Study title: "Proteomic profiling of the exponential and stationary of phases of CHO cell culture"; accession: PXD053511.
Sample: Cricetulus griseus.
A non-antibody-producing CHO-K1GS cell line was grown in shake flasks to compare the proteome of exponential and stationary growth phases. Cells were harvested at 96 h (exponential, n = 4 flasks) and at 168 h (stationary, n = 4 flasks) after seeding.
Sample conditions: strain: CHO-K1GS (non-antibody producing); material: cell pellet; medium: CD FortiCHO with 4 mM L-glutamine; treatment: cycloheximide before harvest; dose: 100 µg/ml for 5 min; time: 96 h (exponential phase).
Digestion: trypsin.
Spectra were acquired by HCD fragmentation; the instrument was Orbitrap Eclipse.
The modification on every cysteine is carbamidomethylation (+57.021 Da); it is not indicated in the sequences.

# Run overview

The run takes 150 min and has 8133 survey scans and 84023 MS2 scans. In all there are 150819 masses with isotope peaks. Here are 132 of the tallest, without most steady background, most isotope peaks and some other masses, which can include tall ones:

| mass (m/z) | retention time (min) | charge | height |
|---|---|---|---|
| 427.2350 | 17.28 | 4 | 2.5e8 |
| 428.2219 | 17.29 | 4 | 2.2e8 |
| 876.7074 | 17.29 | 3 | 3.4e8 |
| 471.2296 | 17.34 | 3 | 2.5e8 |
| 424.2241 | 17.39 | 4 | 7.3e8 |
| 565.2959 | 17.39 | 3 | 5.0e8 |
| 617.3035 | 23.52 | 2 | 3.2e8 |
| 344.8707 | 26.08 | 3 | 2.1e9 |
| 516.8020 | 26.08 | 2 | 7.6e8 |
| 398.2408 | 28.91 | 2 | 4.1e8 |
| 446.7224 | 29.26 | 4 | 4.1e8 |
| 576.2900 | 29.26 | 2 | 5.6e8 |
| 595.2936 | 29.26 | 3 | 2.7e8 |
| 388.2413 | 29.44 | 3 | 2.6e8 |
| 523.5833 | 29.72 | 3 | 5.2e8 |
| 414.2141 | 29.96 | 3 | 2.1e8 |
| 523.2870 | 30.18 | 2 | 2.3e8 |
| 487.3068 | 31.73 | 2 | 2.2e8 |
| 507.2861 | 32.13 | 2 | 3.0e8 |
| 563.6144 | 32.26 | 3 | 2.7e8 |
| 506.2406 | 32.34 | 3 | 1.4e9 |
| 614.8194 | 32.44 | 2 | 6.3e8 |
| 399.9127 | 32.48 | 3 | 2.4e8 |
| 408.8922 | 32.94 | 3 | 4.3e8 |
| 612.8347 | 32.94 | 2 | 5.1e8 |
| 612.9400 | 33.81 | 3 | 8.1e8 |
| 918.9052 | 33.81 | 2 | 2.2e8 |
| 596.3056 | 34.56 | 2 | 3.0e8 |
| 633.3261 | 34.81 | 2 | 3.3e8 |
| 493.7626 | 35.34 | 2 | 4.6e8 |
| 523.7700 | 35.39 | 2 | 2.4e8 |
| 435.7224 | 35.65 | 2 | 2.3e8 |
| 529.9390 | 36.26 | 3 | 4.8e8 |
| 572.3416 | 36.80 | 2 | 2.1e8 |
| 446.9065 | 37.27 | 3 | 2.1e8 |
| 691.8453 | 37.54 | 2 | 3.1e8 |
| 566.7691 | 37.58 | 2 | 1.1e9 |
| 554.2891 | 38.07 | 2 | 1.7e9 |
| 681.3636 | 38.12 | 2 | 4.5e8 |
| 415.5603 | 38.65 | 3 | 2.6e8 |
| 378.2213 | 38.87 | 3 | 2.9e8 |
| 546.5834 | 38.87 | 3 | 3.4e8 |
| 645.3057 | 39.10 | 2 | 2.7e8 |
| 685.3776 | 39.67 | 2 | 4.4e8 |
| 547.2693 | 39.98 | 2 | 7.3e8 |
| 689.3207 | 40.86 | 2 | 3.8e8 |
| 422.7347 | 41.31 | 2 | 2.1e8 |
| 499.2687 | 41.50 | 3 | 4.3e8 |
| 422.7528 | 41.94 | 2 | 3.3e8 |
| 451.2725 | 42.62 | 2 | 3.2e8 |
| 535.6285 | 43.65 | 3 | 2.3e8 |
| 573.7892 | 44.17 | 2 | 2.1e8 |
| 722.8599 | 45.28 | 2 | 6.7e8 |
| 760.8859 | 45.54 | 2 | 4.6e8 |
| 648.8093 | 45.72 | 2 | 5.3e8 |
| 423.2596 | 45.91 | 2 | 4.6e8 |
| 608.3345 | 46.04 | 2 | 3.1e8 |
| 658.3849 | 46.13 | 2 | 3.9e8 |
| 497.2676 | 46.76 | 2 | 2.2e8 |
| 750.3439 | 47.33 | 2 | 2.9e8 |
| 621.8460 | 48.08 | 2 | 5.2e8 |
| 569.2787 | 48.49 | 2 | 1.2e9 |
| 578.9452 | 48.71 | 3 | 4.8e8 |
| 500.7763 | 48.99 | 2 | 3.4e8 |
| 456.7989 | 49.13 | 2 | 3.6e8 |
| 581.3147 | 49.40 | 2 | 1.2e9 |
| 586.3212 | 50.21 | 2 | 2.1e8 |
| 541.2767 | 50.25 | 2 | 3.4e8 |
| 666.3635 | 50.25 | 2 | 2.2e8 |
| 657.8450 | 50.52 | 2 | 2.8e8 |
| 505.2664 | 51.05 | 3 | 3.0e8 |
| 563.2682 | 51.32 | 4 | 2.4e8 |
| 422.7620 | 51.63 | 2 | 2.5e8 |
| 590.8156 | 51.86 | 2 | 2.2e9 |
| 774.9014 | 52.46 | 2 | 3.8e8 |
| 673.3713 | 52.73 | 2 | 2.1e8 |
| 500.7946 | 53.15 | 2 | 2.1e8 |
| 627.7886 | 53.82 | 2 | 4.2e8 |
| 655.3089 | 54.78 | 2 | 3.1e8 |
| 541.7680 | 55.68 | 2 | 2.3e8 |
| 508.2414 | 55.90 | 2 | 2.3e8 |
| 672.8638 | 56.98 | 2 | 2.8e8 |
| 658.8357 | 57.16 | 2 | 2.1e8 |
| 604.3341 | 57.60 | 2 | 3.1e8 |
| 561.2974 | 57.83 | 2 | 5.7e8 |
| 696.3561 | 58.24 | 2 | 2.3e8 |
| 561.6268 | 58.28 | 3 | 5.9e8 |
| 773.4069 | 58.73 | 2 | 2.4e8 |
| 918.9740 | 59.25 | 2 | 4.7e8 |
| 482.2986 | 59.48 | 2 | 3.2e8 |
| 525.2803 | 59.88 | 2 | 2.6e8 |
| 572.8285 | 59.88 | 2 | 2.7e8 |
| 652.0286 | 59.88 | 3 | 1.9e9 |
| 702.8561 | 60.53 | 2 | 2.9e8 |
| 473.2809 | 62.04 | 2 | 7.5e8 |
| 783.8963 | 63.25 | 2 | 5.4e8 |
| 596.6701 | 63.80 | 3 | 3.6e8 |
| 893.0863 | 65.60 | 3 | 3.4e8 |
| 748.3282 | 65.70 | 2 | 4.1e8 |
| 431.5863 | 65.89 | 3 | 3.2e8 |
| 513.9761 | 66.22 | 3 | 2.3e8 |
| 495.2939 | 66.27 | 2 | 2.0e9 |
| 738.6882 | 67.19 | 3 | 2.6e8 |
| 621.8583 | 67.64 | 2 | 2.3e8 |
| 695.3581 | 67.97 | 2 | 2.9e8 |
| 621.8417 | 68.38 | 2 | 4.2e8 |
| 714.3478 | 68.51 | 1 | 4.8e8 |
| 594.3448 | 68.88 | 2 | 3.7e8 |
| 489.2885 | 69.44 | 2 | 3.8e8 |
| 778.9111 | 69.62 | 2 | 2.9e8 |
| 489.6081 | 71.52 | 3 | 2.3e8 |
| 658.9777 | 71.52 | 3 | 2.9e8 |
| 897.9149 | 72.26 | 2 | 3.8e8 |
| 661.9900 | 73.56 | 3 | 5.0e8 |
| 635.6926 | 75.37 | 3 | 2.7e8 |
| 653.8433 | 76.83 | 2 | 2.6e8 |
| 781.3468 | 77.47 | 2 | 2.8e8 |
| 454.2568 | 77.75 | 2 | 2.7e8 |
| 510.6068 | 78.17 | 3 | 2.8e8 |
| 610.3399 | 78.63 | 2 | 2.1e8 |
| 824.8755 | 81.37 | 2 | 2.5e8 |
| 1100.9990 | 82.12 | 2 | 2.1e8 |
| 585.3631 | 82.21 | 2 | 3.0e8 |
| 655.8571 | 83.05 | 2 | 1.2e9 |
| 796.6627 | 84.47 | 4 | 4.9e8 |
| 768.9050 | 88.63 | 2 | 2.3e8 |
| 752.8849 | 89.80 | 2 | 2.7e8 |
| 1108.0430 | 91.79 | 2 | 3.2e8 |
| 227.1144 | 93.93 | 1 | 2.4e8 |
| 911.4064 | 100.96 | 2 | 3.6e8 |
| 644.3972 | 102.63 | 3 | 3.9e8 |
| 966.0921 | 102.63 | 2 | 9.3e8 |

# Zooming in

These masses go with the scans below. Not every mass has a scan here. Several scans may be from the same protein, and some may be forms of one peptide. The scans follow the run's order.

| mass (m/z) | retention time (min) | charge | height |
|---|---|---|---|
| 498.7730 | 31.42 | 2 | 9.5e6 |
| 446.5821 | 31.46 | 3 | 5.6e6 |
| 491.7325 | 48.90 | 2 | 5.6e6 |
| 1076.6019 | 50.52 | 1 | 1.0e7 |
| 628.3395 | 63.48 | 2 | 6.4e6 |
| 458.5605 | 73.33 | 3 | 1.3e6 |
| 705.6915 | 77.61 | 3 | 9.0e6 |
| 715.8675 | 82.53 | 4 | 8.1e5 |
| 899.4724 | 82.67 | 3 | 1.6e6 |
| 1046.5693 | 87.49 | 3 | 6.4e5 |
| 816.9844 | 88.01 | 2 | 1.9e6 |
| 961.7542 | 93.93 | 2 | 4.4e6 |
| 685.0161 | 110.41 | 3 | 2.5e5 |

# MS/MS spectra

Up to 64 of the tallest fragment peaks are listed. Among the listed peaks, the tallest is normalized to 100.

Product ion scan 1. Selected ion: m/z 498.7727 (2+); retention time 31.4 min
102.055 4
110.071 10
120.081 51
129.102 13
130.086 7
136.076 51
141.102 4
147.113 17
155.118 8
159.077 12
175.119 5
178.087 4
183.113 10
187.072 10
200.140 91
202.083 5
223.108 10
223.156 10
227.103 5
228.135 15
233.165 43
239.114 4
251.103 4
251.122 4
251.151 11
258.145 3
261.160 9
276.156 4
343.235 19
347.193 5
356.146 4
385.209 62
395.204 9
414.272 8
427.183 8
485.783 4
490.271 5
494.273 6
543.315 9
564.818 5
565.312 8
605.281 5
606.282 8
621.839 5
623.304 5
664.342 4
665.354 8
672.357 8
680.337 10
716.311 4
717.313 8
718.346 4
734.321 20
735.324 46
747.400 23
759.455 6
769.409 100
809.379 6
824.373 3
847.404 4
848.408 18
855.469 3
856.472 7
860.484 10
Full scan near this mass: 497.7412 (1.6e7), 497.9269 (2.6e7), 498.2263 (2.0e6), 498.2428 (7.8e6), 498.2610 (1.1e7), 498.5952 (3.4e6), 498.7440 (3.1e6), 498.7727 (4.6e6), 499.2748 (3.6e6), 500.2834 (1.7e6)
Labelled peaks: y(1) +K (147.11) | y(3) +PV (343.24) | y(4) +A (414.27) | y(5) +E (543.32) | y(6) +E (672.36) | y(7) +P (769.41) | y(7)(2+) (385.21) | b(2) +NI (228.14) | y(1)-H2O (129.10) | y(1)-NH3 (130.09) | a(2) (200.14) | internal PEE (356.15) | internal PEEA (427.18) | internal PEEAPV (623.30) | immonium E (102.06)
Sequence: NIPEEAPVK
How sure: 99%
Alternatives: n/a
Probably mixed in: DAEDAVYGR [z=2] - y(1) (175.12) | b(2) (187.07) | y(3) (395.20) | y(4) (494.27) | y(5) (565.31) | y(6) (680.34) | y(7) (809.38)

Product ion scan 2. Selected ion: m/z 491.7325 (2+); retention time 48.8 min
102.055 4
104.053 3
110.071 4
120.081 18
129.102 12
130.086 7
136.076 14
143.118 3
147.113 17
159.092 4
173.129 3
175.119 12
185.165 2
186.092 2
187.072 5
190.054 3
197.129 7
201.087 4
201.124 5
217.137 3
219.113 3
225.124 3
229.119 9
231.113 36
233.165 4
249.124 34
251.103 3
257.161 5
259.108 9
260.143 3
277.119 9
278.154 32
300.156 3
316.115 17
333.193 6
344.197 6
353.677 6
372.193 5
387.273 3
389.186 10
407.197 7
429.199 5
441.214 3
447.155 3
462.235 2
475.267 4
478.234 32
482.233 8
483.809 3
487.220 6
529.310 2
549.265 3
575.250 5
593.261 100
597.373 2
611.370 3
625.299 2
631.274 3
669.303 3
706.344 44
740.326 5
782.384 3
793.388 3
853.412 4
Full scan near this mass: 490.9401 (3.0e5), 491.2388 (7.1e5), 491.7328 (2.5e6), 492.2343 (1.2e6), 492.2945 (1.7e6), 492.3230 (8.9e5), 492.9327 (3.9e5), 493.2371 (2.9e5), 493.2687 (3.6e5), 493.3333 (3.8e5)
Labelled peaks: y(1) +K (147.11) | y(2) +M (278.15) | y(3) +E (407.20) | y(4) +A (478.23) | y(5) +D (593.26) | y(6) +I (706.34) | y(6)(2+) (353.68) | y(7) +F (853.41) | b(2) +EF (277.12) | y(1)-H2O (129.10) | y(1)-NH3 (130.09) | y(2)-H2O (260.14) | y(3)-H2O (389.19) | y(5)-H2O (575.25) | b(2)-H2O (259.11) | b(3)-H2O (372.19) | b(4)-H2O (487.22) | a(1) (102.06) | a(2) (249.12) | internal DA (187.07) | internal AE (201.09) | internal ID-CO (201.12) | internal ID (229.12) | internal IDA (300.16) | internal DAE (316.12) | internal IDAE (429.20) | internal DAEM (447.16) | immonium M (104.05) | immonium F (120.08)
Sequence: EFIDAEMK
How sure: 99%
Alternatives: n/a

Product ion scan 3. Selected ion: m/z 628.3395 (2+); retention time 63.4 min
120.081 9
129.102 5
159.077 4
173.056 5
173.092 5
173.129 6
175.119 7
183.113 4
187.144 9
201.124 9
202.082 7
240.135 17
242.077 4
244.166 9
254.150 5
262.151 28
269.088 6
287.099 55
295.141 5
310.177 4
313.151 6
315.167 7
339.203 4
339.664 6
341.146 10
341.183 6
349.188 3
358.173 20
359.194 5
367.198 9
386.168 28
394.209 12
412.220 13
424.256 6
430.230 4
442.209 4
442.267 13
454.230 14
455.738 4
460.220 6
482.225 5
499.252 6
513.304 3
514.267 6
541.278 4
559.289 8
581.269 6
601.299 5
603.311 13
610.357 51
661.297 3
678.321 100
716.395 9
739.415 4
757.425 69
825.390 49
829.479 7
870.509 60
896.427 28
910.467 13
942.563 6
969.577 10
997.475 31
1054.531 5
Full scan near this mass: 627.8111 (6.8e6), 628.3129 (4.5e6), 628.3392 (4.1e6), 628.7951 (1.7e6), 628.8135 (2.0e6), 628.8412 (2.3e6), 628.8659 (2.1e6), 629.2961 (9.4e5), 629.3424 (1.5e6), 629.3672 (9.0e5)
Labelled peaks: y(2) +PK (244.17) | y(4) +PT (442.27) | y(5) +A (513.30) | y(6) +P (610.36) | y(7) +F (757.43) | y(8) +I (870.51) | y(9) +V (969.58) | b(2) +DG (173.06) | b(3) +N (287.10) | b(4) +V (386.17) | b(5) +I (499.25) | y(1)-H2O (129.10) | y(4)-H2O (424.26) | y(7)-H2O (739.42) | b(3)-H2O (269.09) | b(5)-NH3 (482.23) | a(4) (358.17) | internal PAPT (367.20) | immonium F (120.08)
Sequence: DGNVIFPAPTPK
How sure: 99%
Alternatives: n/a
Probably mixed in: GTVTAFPGFDSR [z=2] - b(2) (159.08) | y(1) (175.12) | y(2) (262.15) | b(4) (359.19) | b(5) (430.23) | y(5) (581.27) | y(6) (678.32) | y(7) (825.39) | y(8) (896.43) | y(9) (997.48)

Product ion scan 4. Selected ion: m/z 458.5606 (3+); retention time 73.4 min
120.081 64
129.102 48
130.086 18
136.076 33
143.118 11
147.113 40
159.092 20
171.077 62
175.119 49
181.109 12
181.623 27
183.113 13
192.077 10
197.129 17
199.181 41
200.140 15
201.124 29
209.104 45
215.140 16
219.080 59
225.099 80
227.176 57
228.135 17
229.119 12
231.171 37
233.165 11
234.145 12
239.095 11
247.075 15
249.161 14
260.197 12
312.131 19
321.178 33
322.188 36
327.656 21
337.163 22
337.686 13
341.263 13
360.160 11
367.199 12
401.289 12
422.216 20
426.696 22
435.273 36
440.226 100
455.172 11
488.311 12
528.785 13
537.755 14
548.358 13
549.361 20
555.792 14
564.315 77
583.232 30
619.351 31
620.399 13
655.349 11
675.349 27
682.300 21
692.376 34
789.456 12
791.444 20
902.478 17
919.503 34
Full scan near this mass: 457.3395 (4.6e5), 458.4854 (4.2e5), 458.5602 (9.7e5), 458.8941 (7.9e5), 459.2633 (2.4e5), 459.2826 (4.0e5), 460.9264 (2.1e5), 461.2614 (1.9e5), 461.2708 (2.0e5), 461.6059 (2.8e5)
Labelled peaks: y(1) +R (175.12) | y(2) +F (322.19) | y(3) +L (435.27) | y(4) +E (564.32) | y(5) +Q (692.38) | y(6) +V (791.44) | y(7) +Q (919.50) | y(8)(2+) +H (528.79) | b(2) +DM (247.08) | b(4) +AH (455.17) | b(5) +Q (583.23) | b(6) +V (682.30) | y(5)-NH3 (675.35) | y(5)-H2O(2+) (337.69) | y(7)-NH3 (902.48) | y(9)-NH3(2+) (555.79) | a(2) (219.08) | internal AHQ (337.16) | immonium F (120.08)
Sequence: DMAHQVQELFR
How sure: 99%
Alternatives: n/a

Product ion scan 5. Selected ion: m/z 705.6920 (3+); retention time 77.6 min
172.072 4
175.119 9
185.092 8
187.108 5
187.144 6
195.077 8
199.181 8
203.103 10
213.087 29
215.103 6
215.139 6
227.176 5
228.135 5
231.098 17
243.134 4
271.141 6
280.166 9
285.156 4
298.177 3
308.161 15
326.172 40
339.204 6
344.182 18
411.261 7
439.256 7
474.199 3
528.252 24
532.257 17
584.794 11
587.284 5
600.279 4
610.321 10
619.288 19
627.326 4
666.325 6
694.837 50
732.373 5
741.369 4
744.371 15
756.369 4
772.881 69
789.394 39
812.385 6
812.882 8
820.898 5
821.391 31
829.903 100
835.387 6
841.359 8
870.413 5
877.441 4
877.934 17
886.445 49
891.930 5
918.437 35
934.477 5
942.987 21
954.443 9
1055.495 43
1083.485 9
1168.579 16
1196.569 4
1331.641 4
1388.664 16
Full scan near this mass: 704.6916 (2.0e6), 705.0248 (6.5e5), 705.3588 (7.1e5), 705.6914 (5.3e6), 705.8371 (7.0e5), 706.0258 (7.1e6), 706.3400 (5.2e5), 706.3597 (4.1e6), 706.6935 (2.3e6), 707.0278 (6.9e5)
Labelled peaks: y(1) +R (175.12) | y(4) +PME (532.26) | y(5) +S (619.29) | y(6) +L (732.37) | y(7) +G (789.39) | y(8) +E (918.44) | y(9) +H (1055.50) | y(9)(2+) (528.25) | y(10) +L (1168.58) | y(10)(2+) (584.79) | y(11) +Y (1331.64) | y(11)(2+) (666.33) | y(12) +G (1388.66) | y(12)(2+) (694.84) | y(13)(2+) +V (744.37) | y(14)(2+) +G (772.88) | y(15)(2+) +N (829.90) | y(16)(2+) +L (886.45) | y(17)(2+) +L (942.99) | b(2) +ET (231.10) | b(3) +L (344.18) | y(15)-H2O(2+) (820.90) | y(15)-NH3(2+) (821.39) | y(16)-H2O(2+) (877.44) | y(16)-NH3(2+) (877.93) | y(17)-NH3(2+) (934.48) | b(2)-H2O (213.09) | b(3)-H2O (326.17) | b(4)-H2O (439.26) | b(6)-H2O (610.32) | a(2) (203.10) | internal NG (172.07) | internal SP (185.09) | internal TL-CO (187.14) | internal LL-CO (199.18) | internal TL (215.14) | internal LL (227.18) | internal LN (228.14) | internal NGV (271.14) | internal LSP-H2O (280.17) | internal LNG (285.16) | internal LSP (298.18)
Sequence: ETLLNGVGYLHEGLSPMER
How sure: 99%
Alternatives: n/a

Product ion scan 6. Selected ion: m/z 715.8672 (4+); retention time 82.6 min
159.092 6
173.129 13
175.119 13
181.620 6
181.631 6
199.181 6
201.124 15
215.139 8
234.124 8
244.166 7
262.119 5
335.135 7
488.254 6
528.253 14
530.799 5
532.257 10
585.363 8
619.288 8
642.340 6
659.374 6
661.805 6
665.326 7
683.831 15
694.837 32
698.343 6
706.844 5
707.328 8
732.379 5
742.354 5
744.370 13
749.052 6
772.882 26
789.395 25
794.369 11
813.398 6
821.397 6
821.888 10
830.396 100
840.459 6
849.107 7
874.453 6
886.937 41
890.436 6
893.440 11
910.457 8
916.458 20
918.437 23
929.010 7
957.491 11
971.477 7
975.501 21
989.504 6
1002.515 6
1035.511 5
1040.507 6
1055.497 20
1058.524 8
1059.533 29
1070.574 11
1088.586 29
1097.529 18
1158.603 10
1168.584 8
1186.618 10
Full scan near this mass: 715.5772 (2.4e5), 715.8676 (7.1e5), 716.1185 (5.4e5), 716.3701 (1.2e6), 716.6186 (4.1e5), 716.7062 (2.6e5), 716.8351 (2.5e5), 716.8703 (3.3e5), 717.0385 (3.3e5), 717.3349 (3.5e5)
Relative to scan 5, this peptide measures about 745.39 Da heavier. Shared peaks include scan 5's y(7), y(8), y(9), y(9)(2+), y(10), y(12)(2+), y(13)(2+) and y(14)(2+).
Labelled peaks: y(1) +R (175.12) | y(4) +PME (532.26) | y(5) +S (619.29) | y(6) +L (732.38) | y(7) +G (789.40) | y(8) +E (918.44) | y(9) +H (1055.50) | y(9)(2+) (528.25) | y(10) +L (1168.58) | y(12)(2+) +GY (694.84) | y(13)(2+) +V (744.37) | y(14)(2+) +G (772.88) | y(15)(2+) +N(deam) (830.40) | y(16)(2+) +L (886.94) | y(19)(2+) +ETL (1058.52) | y(23)(3+) (849.11) | y(25)(3+) +SD (916.46) | b(2) +LS (201.12) | b(8) (874.45) | b(9) +T (975.50) | b(9)(2+) (488.25) | b(10) +L (1088.59) | y(15)-H2O(2+) (821.40) | y(15)-NH3(2+) (821.89) | b(9)-H2O (957.49) | b(10)-H2O (1070.57) | a(2) (173.13) | internal TL (215.14)
Sequence: LSDSTLKETLLN(deam)GVGYLHEGLSPMER
How sure: 99%
Alternatives: n/a

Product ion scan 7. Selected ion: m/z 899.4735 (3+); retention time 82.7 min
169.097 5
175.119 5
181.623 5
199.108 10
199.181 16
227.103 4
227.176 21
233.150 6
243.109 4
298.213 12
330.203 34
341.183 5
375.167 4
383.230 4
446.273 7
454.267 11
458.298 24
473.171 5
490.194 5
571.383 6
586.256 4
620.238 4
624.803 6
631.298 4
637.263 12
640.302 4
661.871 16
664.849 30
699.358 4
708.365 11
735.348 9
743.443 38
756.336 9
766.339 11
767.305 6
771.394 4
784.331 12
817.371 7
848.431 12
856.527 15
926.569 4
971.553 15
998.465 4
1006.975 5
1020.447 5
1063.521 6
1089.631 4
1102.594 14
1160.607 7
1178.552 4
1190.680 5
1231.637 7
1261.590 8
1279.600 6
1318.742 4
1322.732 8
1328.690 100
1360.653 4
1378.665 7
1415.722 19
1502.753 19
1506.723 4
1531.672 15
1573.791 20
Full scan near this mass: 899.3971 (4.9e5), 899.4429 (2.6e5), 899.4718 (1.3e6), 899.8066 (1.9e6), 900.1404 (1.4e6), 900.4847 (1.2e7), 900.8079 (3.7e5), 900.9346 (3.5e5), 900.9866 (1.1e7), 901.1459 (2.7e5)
Labelled peaks: y(2) +TL (233.15) | y(3) +P (330.20) | y(4) +K (458.30) | y(5) +L (571.38) | y(8) +NQL (926.57) | y(9) +Y (1089.63) | y(10) +T (1190.68) | y(11) +Q (1318.74) | b(6) (735.35) | b(7) +I (848.43) | b(9) +TN (1063.52) | b(10) +D (1178.55) | b(11) +T (1279.60) | b(11)(2+) (640.30) | b(12) +V (1378.67) | b(13) +Q (1506.72) | b(17)(2+) (1006.98) | b(11)-H2O (1261.59) | b(11)-H2O(2+) (631.30) | b(12)-H2O (1360.65) | b(17)-NH3(2+) (998.47)
Sequence: IASHYYITNDTVQTYNQLLKPTL
How sure: 99%
Alternatives: n/a

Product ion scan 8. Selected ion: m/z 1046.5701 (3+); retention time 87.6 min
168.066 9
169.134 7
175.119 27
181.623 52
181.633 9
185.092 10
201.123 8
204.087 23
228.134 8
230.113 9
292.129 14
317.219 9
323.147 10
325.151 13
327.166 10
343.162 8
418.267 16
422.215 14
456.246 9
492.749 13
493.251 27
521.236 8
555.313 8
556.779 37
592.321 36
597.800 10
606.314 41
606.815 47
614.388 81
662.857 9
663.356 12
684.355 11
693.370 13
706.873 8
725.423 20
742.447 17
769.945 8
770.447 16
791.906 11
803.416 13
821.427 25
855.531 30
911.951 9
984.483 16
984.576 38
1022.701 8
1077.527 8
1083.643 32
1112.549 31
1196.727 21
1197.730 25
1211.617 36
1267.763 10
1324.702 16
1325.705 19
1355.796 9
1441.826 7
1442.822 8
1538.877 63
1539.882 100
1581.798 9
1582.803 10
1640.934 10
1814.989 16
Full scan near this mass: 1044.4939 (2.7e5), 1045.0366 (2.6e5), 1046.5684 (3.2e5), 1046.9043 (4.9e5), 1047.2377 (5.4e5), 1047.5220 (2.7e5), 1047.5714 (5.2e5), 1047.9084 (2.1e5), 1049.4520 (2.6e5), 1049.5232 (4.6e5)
Labelled peaks: y(3) +GIK (317.22) | y(4) +T (418.27) | y(6) +PV (614.39) | y(7) +Q (742.45) | y(8) +L (855.53) | y(9) +E (984.58) | y(10) +V (1083.64) | y(11) +L (1196.73) | y(12) +A (1267.76) | y(14) +SS (1441.83) | y(15) +P (1538.88) | y(15)(2+) (769.95) | b(3) +NAH (323.15) | b(4) +V (422.22) | b(5) +A (493.25) | b(6) +V (592.32) | b(7) +T (693.37) | b(8) +Q (821.43) | b(9) +Y (984.48) | b(9)(2+) (492.75) | b(10) +Q (1112.55) | b(10)(2+) (556.78) | b(11) +V (1211.62) | b(11)(2+) (606.31) | b(12) +L (1324.70) | b(12)(2+) (662.86) | y(4)-NH3(2+) (201.12) | y(7)-NH3 (725.42) | b(8)-H2O (803.42) | b(11)-NH3(2+) (597.80) | b(15)-H2O (1581.80) | internal PS (185.09) | internal QV (228.13) | internal TQ (230.11) | internal QY (292.13) | internal PSSA (343.16) | internal PSSAL (456.25) | internal TQYQ (521.24) | internal PSSALV (555.31) | b(11)(2+)+i (606.82) | b(12)(2+)+i (663.36) | y(11)+i (1197.73) | b(12)+i (1325.71) | y(14)+i (1442.82) | y(15)+i (1539.88) | b(15)-H2O+i (1582.80)
Sequence: NAHVAVTQYQVLSSTPSSALVELQPVTGIK
How sure: 99%
Alternatives: n/a

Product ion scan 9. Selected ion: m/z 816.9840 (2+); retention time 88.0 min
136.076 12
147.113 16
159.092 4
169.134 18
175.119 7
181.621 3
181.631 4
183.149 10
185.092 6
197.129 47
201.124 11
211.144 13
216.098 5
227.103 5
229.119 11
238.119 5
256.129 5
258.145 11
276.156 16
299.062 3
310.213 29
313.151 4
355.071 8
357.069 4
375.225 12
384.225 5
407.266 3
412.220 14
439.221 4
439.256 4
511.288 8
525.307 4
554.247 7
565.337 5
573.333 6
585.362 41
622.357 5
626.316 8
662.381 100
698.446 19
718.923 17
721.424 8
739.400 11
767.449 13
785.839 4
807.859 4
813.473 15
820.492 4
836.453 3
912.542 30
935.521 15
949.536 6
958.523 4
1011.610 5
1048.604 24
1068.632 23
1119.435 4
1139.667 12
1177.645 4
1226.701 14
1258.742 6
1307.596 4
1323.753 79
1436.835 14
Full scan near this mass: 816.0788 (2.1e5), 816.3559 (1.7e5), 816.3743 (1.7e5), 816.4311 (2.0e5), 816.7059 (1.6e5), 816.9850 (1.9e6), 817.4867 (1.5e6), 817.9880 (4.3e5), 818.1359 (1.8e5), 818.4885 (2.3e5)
Labelled peaks: y(1) +K (147.11) | y(2) +E (276.16) | y(3) +V (375.23) | y(5) +PI (585.36) | y(6) +I (698.45) | y(7) +D (813.47) | y(8) +V (912.54) | y(9) +V (1011.61) | y(10) +G (1068.63) | y(11) +A (1139.67) | y(12) +S (1226.70) | y(13) +P (1323.75) | y(13)(2+) (662.38) | y(14) +L (1436.84) | y(14)(2+) (718.92) | y(15)(2+) +P (767.45) | b(2) +VP (197.13) | b(3) +L (310.21) | b(4) +P (407.27) | b(6) +SA (565.34) | b(7) +G (622.36) | b(8) +V (721.42) | b(9) +V (820.49) | b(10) +D (935.52) | b(11) +I (1048.60) | b(13) +PI (1258.74) | y(2)-H2O (258.15) | a(2) (169.13) | internal PL-CO (183.15) | internal PS (185.09) | internal DI-CO (201.12) | internal PL (211.14) | internal SAG (216.10) | internal DI (229.12) | internal PSA-H2O (238.12) | internal PSA (256.13) | internal PSAG (313.15) | internal PSAGV (412.22) | internal DIPI (439.26) | internal PSAGVV (511.29)
Sequence: VPLPSAGVVDIPIVEK
How sure: 99%
Alternatives: n/a

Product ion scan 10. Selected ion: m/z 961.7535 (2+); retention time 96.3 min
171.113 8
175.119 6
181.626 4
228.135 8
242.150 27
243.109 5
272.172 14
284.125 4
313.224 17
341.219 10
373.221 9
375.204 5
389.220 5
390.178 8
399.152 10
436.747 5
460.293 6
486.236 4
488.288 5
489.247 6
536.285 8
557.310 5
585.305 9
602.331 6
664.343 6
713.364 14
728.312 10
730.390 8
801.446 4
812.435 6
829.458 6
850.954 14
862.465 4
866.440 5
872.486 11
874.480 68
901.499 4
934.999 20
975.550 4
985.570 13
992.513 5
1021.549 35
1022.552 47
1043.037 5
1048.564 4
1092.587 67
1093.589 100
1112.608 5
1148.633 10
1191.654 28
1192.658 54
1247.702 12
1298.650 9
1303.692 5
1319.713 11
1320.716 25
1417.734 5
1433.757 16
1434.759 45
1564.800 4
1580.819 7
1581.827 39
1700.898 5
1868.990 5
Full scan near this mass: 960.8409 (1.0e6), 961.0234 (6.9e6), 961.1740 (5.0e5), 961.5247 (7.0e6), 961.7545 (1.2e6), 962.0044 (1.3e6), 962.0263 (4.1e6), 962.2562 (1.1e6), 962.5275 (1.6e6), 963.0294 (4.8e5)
Labelled peaks: -
Sequence: no peptide assigned
Part of the spectrum fits: LGAVFNQVAFPLQYTPR [z=2] - b(2) (171.11) | y(1) (175.12) | b(3) (242.15) | y(2) (272.17) | b(4) (341.22) | y(3) (373.22) | b(5) (488.29) | y(4) (536.29) | b(6) (602.33) | y(5) (664.34) | b(7) (730.39) | b(8) (829.46) | y(7) (874.48) | y(8) (1021.55) | y(9) (1092.59) | y(10) (1191.65) | y(11) (1319.71) | y(12) (1433.76) | y(13) (1580.82)

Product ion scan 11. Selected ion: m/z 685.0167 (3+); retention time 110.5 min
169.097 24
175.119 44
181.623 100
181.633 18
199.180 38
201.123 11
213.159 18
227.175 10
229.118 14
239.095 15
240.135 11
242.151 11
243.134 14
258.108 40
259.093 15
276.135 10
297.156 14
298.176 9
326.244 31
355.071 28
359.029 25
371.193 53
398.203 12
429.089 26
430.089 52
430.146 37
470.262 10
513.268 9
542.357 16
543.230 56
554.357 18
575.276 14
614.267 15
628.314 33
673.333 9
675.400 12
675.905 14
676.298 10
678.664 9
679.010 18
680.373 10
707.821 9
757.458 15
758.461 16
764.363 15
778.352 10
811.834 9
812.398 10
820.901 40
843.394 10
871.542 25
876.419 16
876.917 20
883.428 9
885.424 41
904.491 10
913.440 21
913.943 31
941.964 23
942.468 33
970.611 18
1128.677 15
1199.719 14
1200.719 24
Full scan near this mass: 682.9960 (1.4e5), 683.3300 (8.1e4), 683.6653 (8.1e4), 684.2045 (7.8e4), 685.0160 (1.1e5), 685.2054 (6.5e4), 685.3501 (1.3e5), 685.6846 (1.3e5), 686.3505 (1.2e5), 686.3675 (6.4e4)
Labelled peaks: y(1) +R (175.12) | y(7) (904.49) | y(12)(2+) (707.82) | y(13)(2+) +I (764.36) | y(14)(2+) +I (820.90) | y(15)(2+) +E (885.42) | y(16)(2+) +I (941.96) | y(16)(3+) (628.31) | y(14)-NH3(2+) (812.40) | y(15)-H2O(2+) (876.42) | y(15)-NH3(2+) (876.92) | precursor-H2O(3+) (679.01) | y(16)(2+)+i (942.47)
Sequence: GLIEIISNAAEYENIPIR and a calcium ion in place of two protons (+37.947 Da), position not fixed by the fragments
How sure: 40%
Alternatives: n/a

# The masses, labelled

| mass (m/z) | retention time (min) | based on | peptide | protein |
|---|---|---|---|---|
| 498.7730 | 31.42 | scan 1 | NIPEEAPVK | NAD(P) transhydrogenase, mitochondrial (A0A8C2MVI4) |
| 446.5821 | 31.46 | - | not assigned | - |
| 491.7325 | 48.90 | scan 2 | EFIDAEMK | NAD(P) transhydrogenase, mitochondrial (A0A8C2MVI4) |
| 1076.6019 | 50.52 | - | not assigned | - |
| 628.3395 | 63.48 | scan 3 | DGNVIFPAPTPK | NAD(P) transhydrogenase, mitochondrial (A0A8C2MVI4) |
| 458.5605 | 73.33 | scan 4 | DMAHQVQELFR | Rpusd4 |
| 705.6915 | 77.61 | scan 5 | ETLLNGVGYLHEGLSPMER | Snrnp200 |
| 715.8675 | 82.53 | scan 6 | LSDSTLKETLLN(deam)GVGYLHEGLSPMER | Snrnp200 |
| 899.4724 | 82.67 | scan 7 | IASHYYITNDTVQTYNQLLKPTL | Snrnp200 |
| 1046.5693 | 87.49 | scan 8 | NAHVAVTQYQVLSSTPSSALVELQPVTGIK | Rpusd4 |
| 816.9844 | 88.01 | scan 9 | VPLPSAGVVDIPIVEK | Rpusd4 |
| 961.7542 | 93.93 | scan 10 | not assigned | - |
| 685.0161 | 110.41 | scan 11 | GLIEIISNAAEYENIPIR plus a calcium ion in place of two protons (+37.947 Da), site not determined (only a guess) | Snrnp200, if the peptide is right |

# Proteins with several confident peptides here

- Scans 1, 2 and 3: 3 peptides of NAD(P) transhydrogenase, mitochondrial (LOC100766566, A0A8C2MVI4). These scans cover residues 295-302 and 431-451 of its 1086 residues.
- Scans 4, 8 and 9: 3 peptides of Pseudouridylate synthase RPUSD4, mitochondrial (Rpusd4, G3HFJ7). These scans cover residues 167-177, 192-207 and 239-268 of its 377 residues.
- Scans 5, 6 and 7: 3 peptides of U5 small nuclear ribonucleoprotein 200 kDa helicase (Snrnp200, A0A8C2MZ99). These scans cover residues 987-1009 and 1604-1629 of its 2137 residues. Scan 11 may belong here too.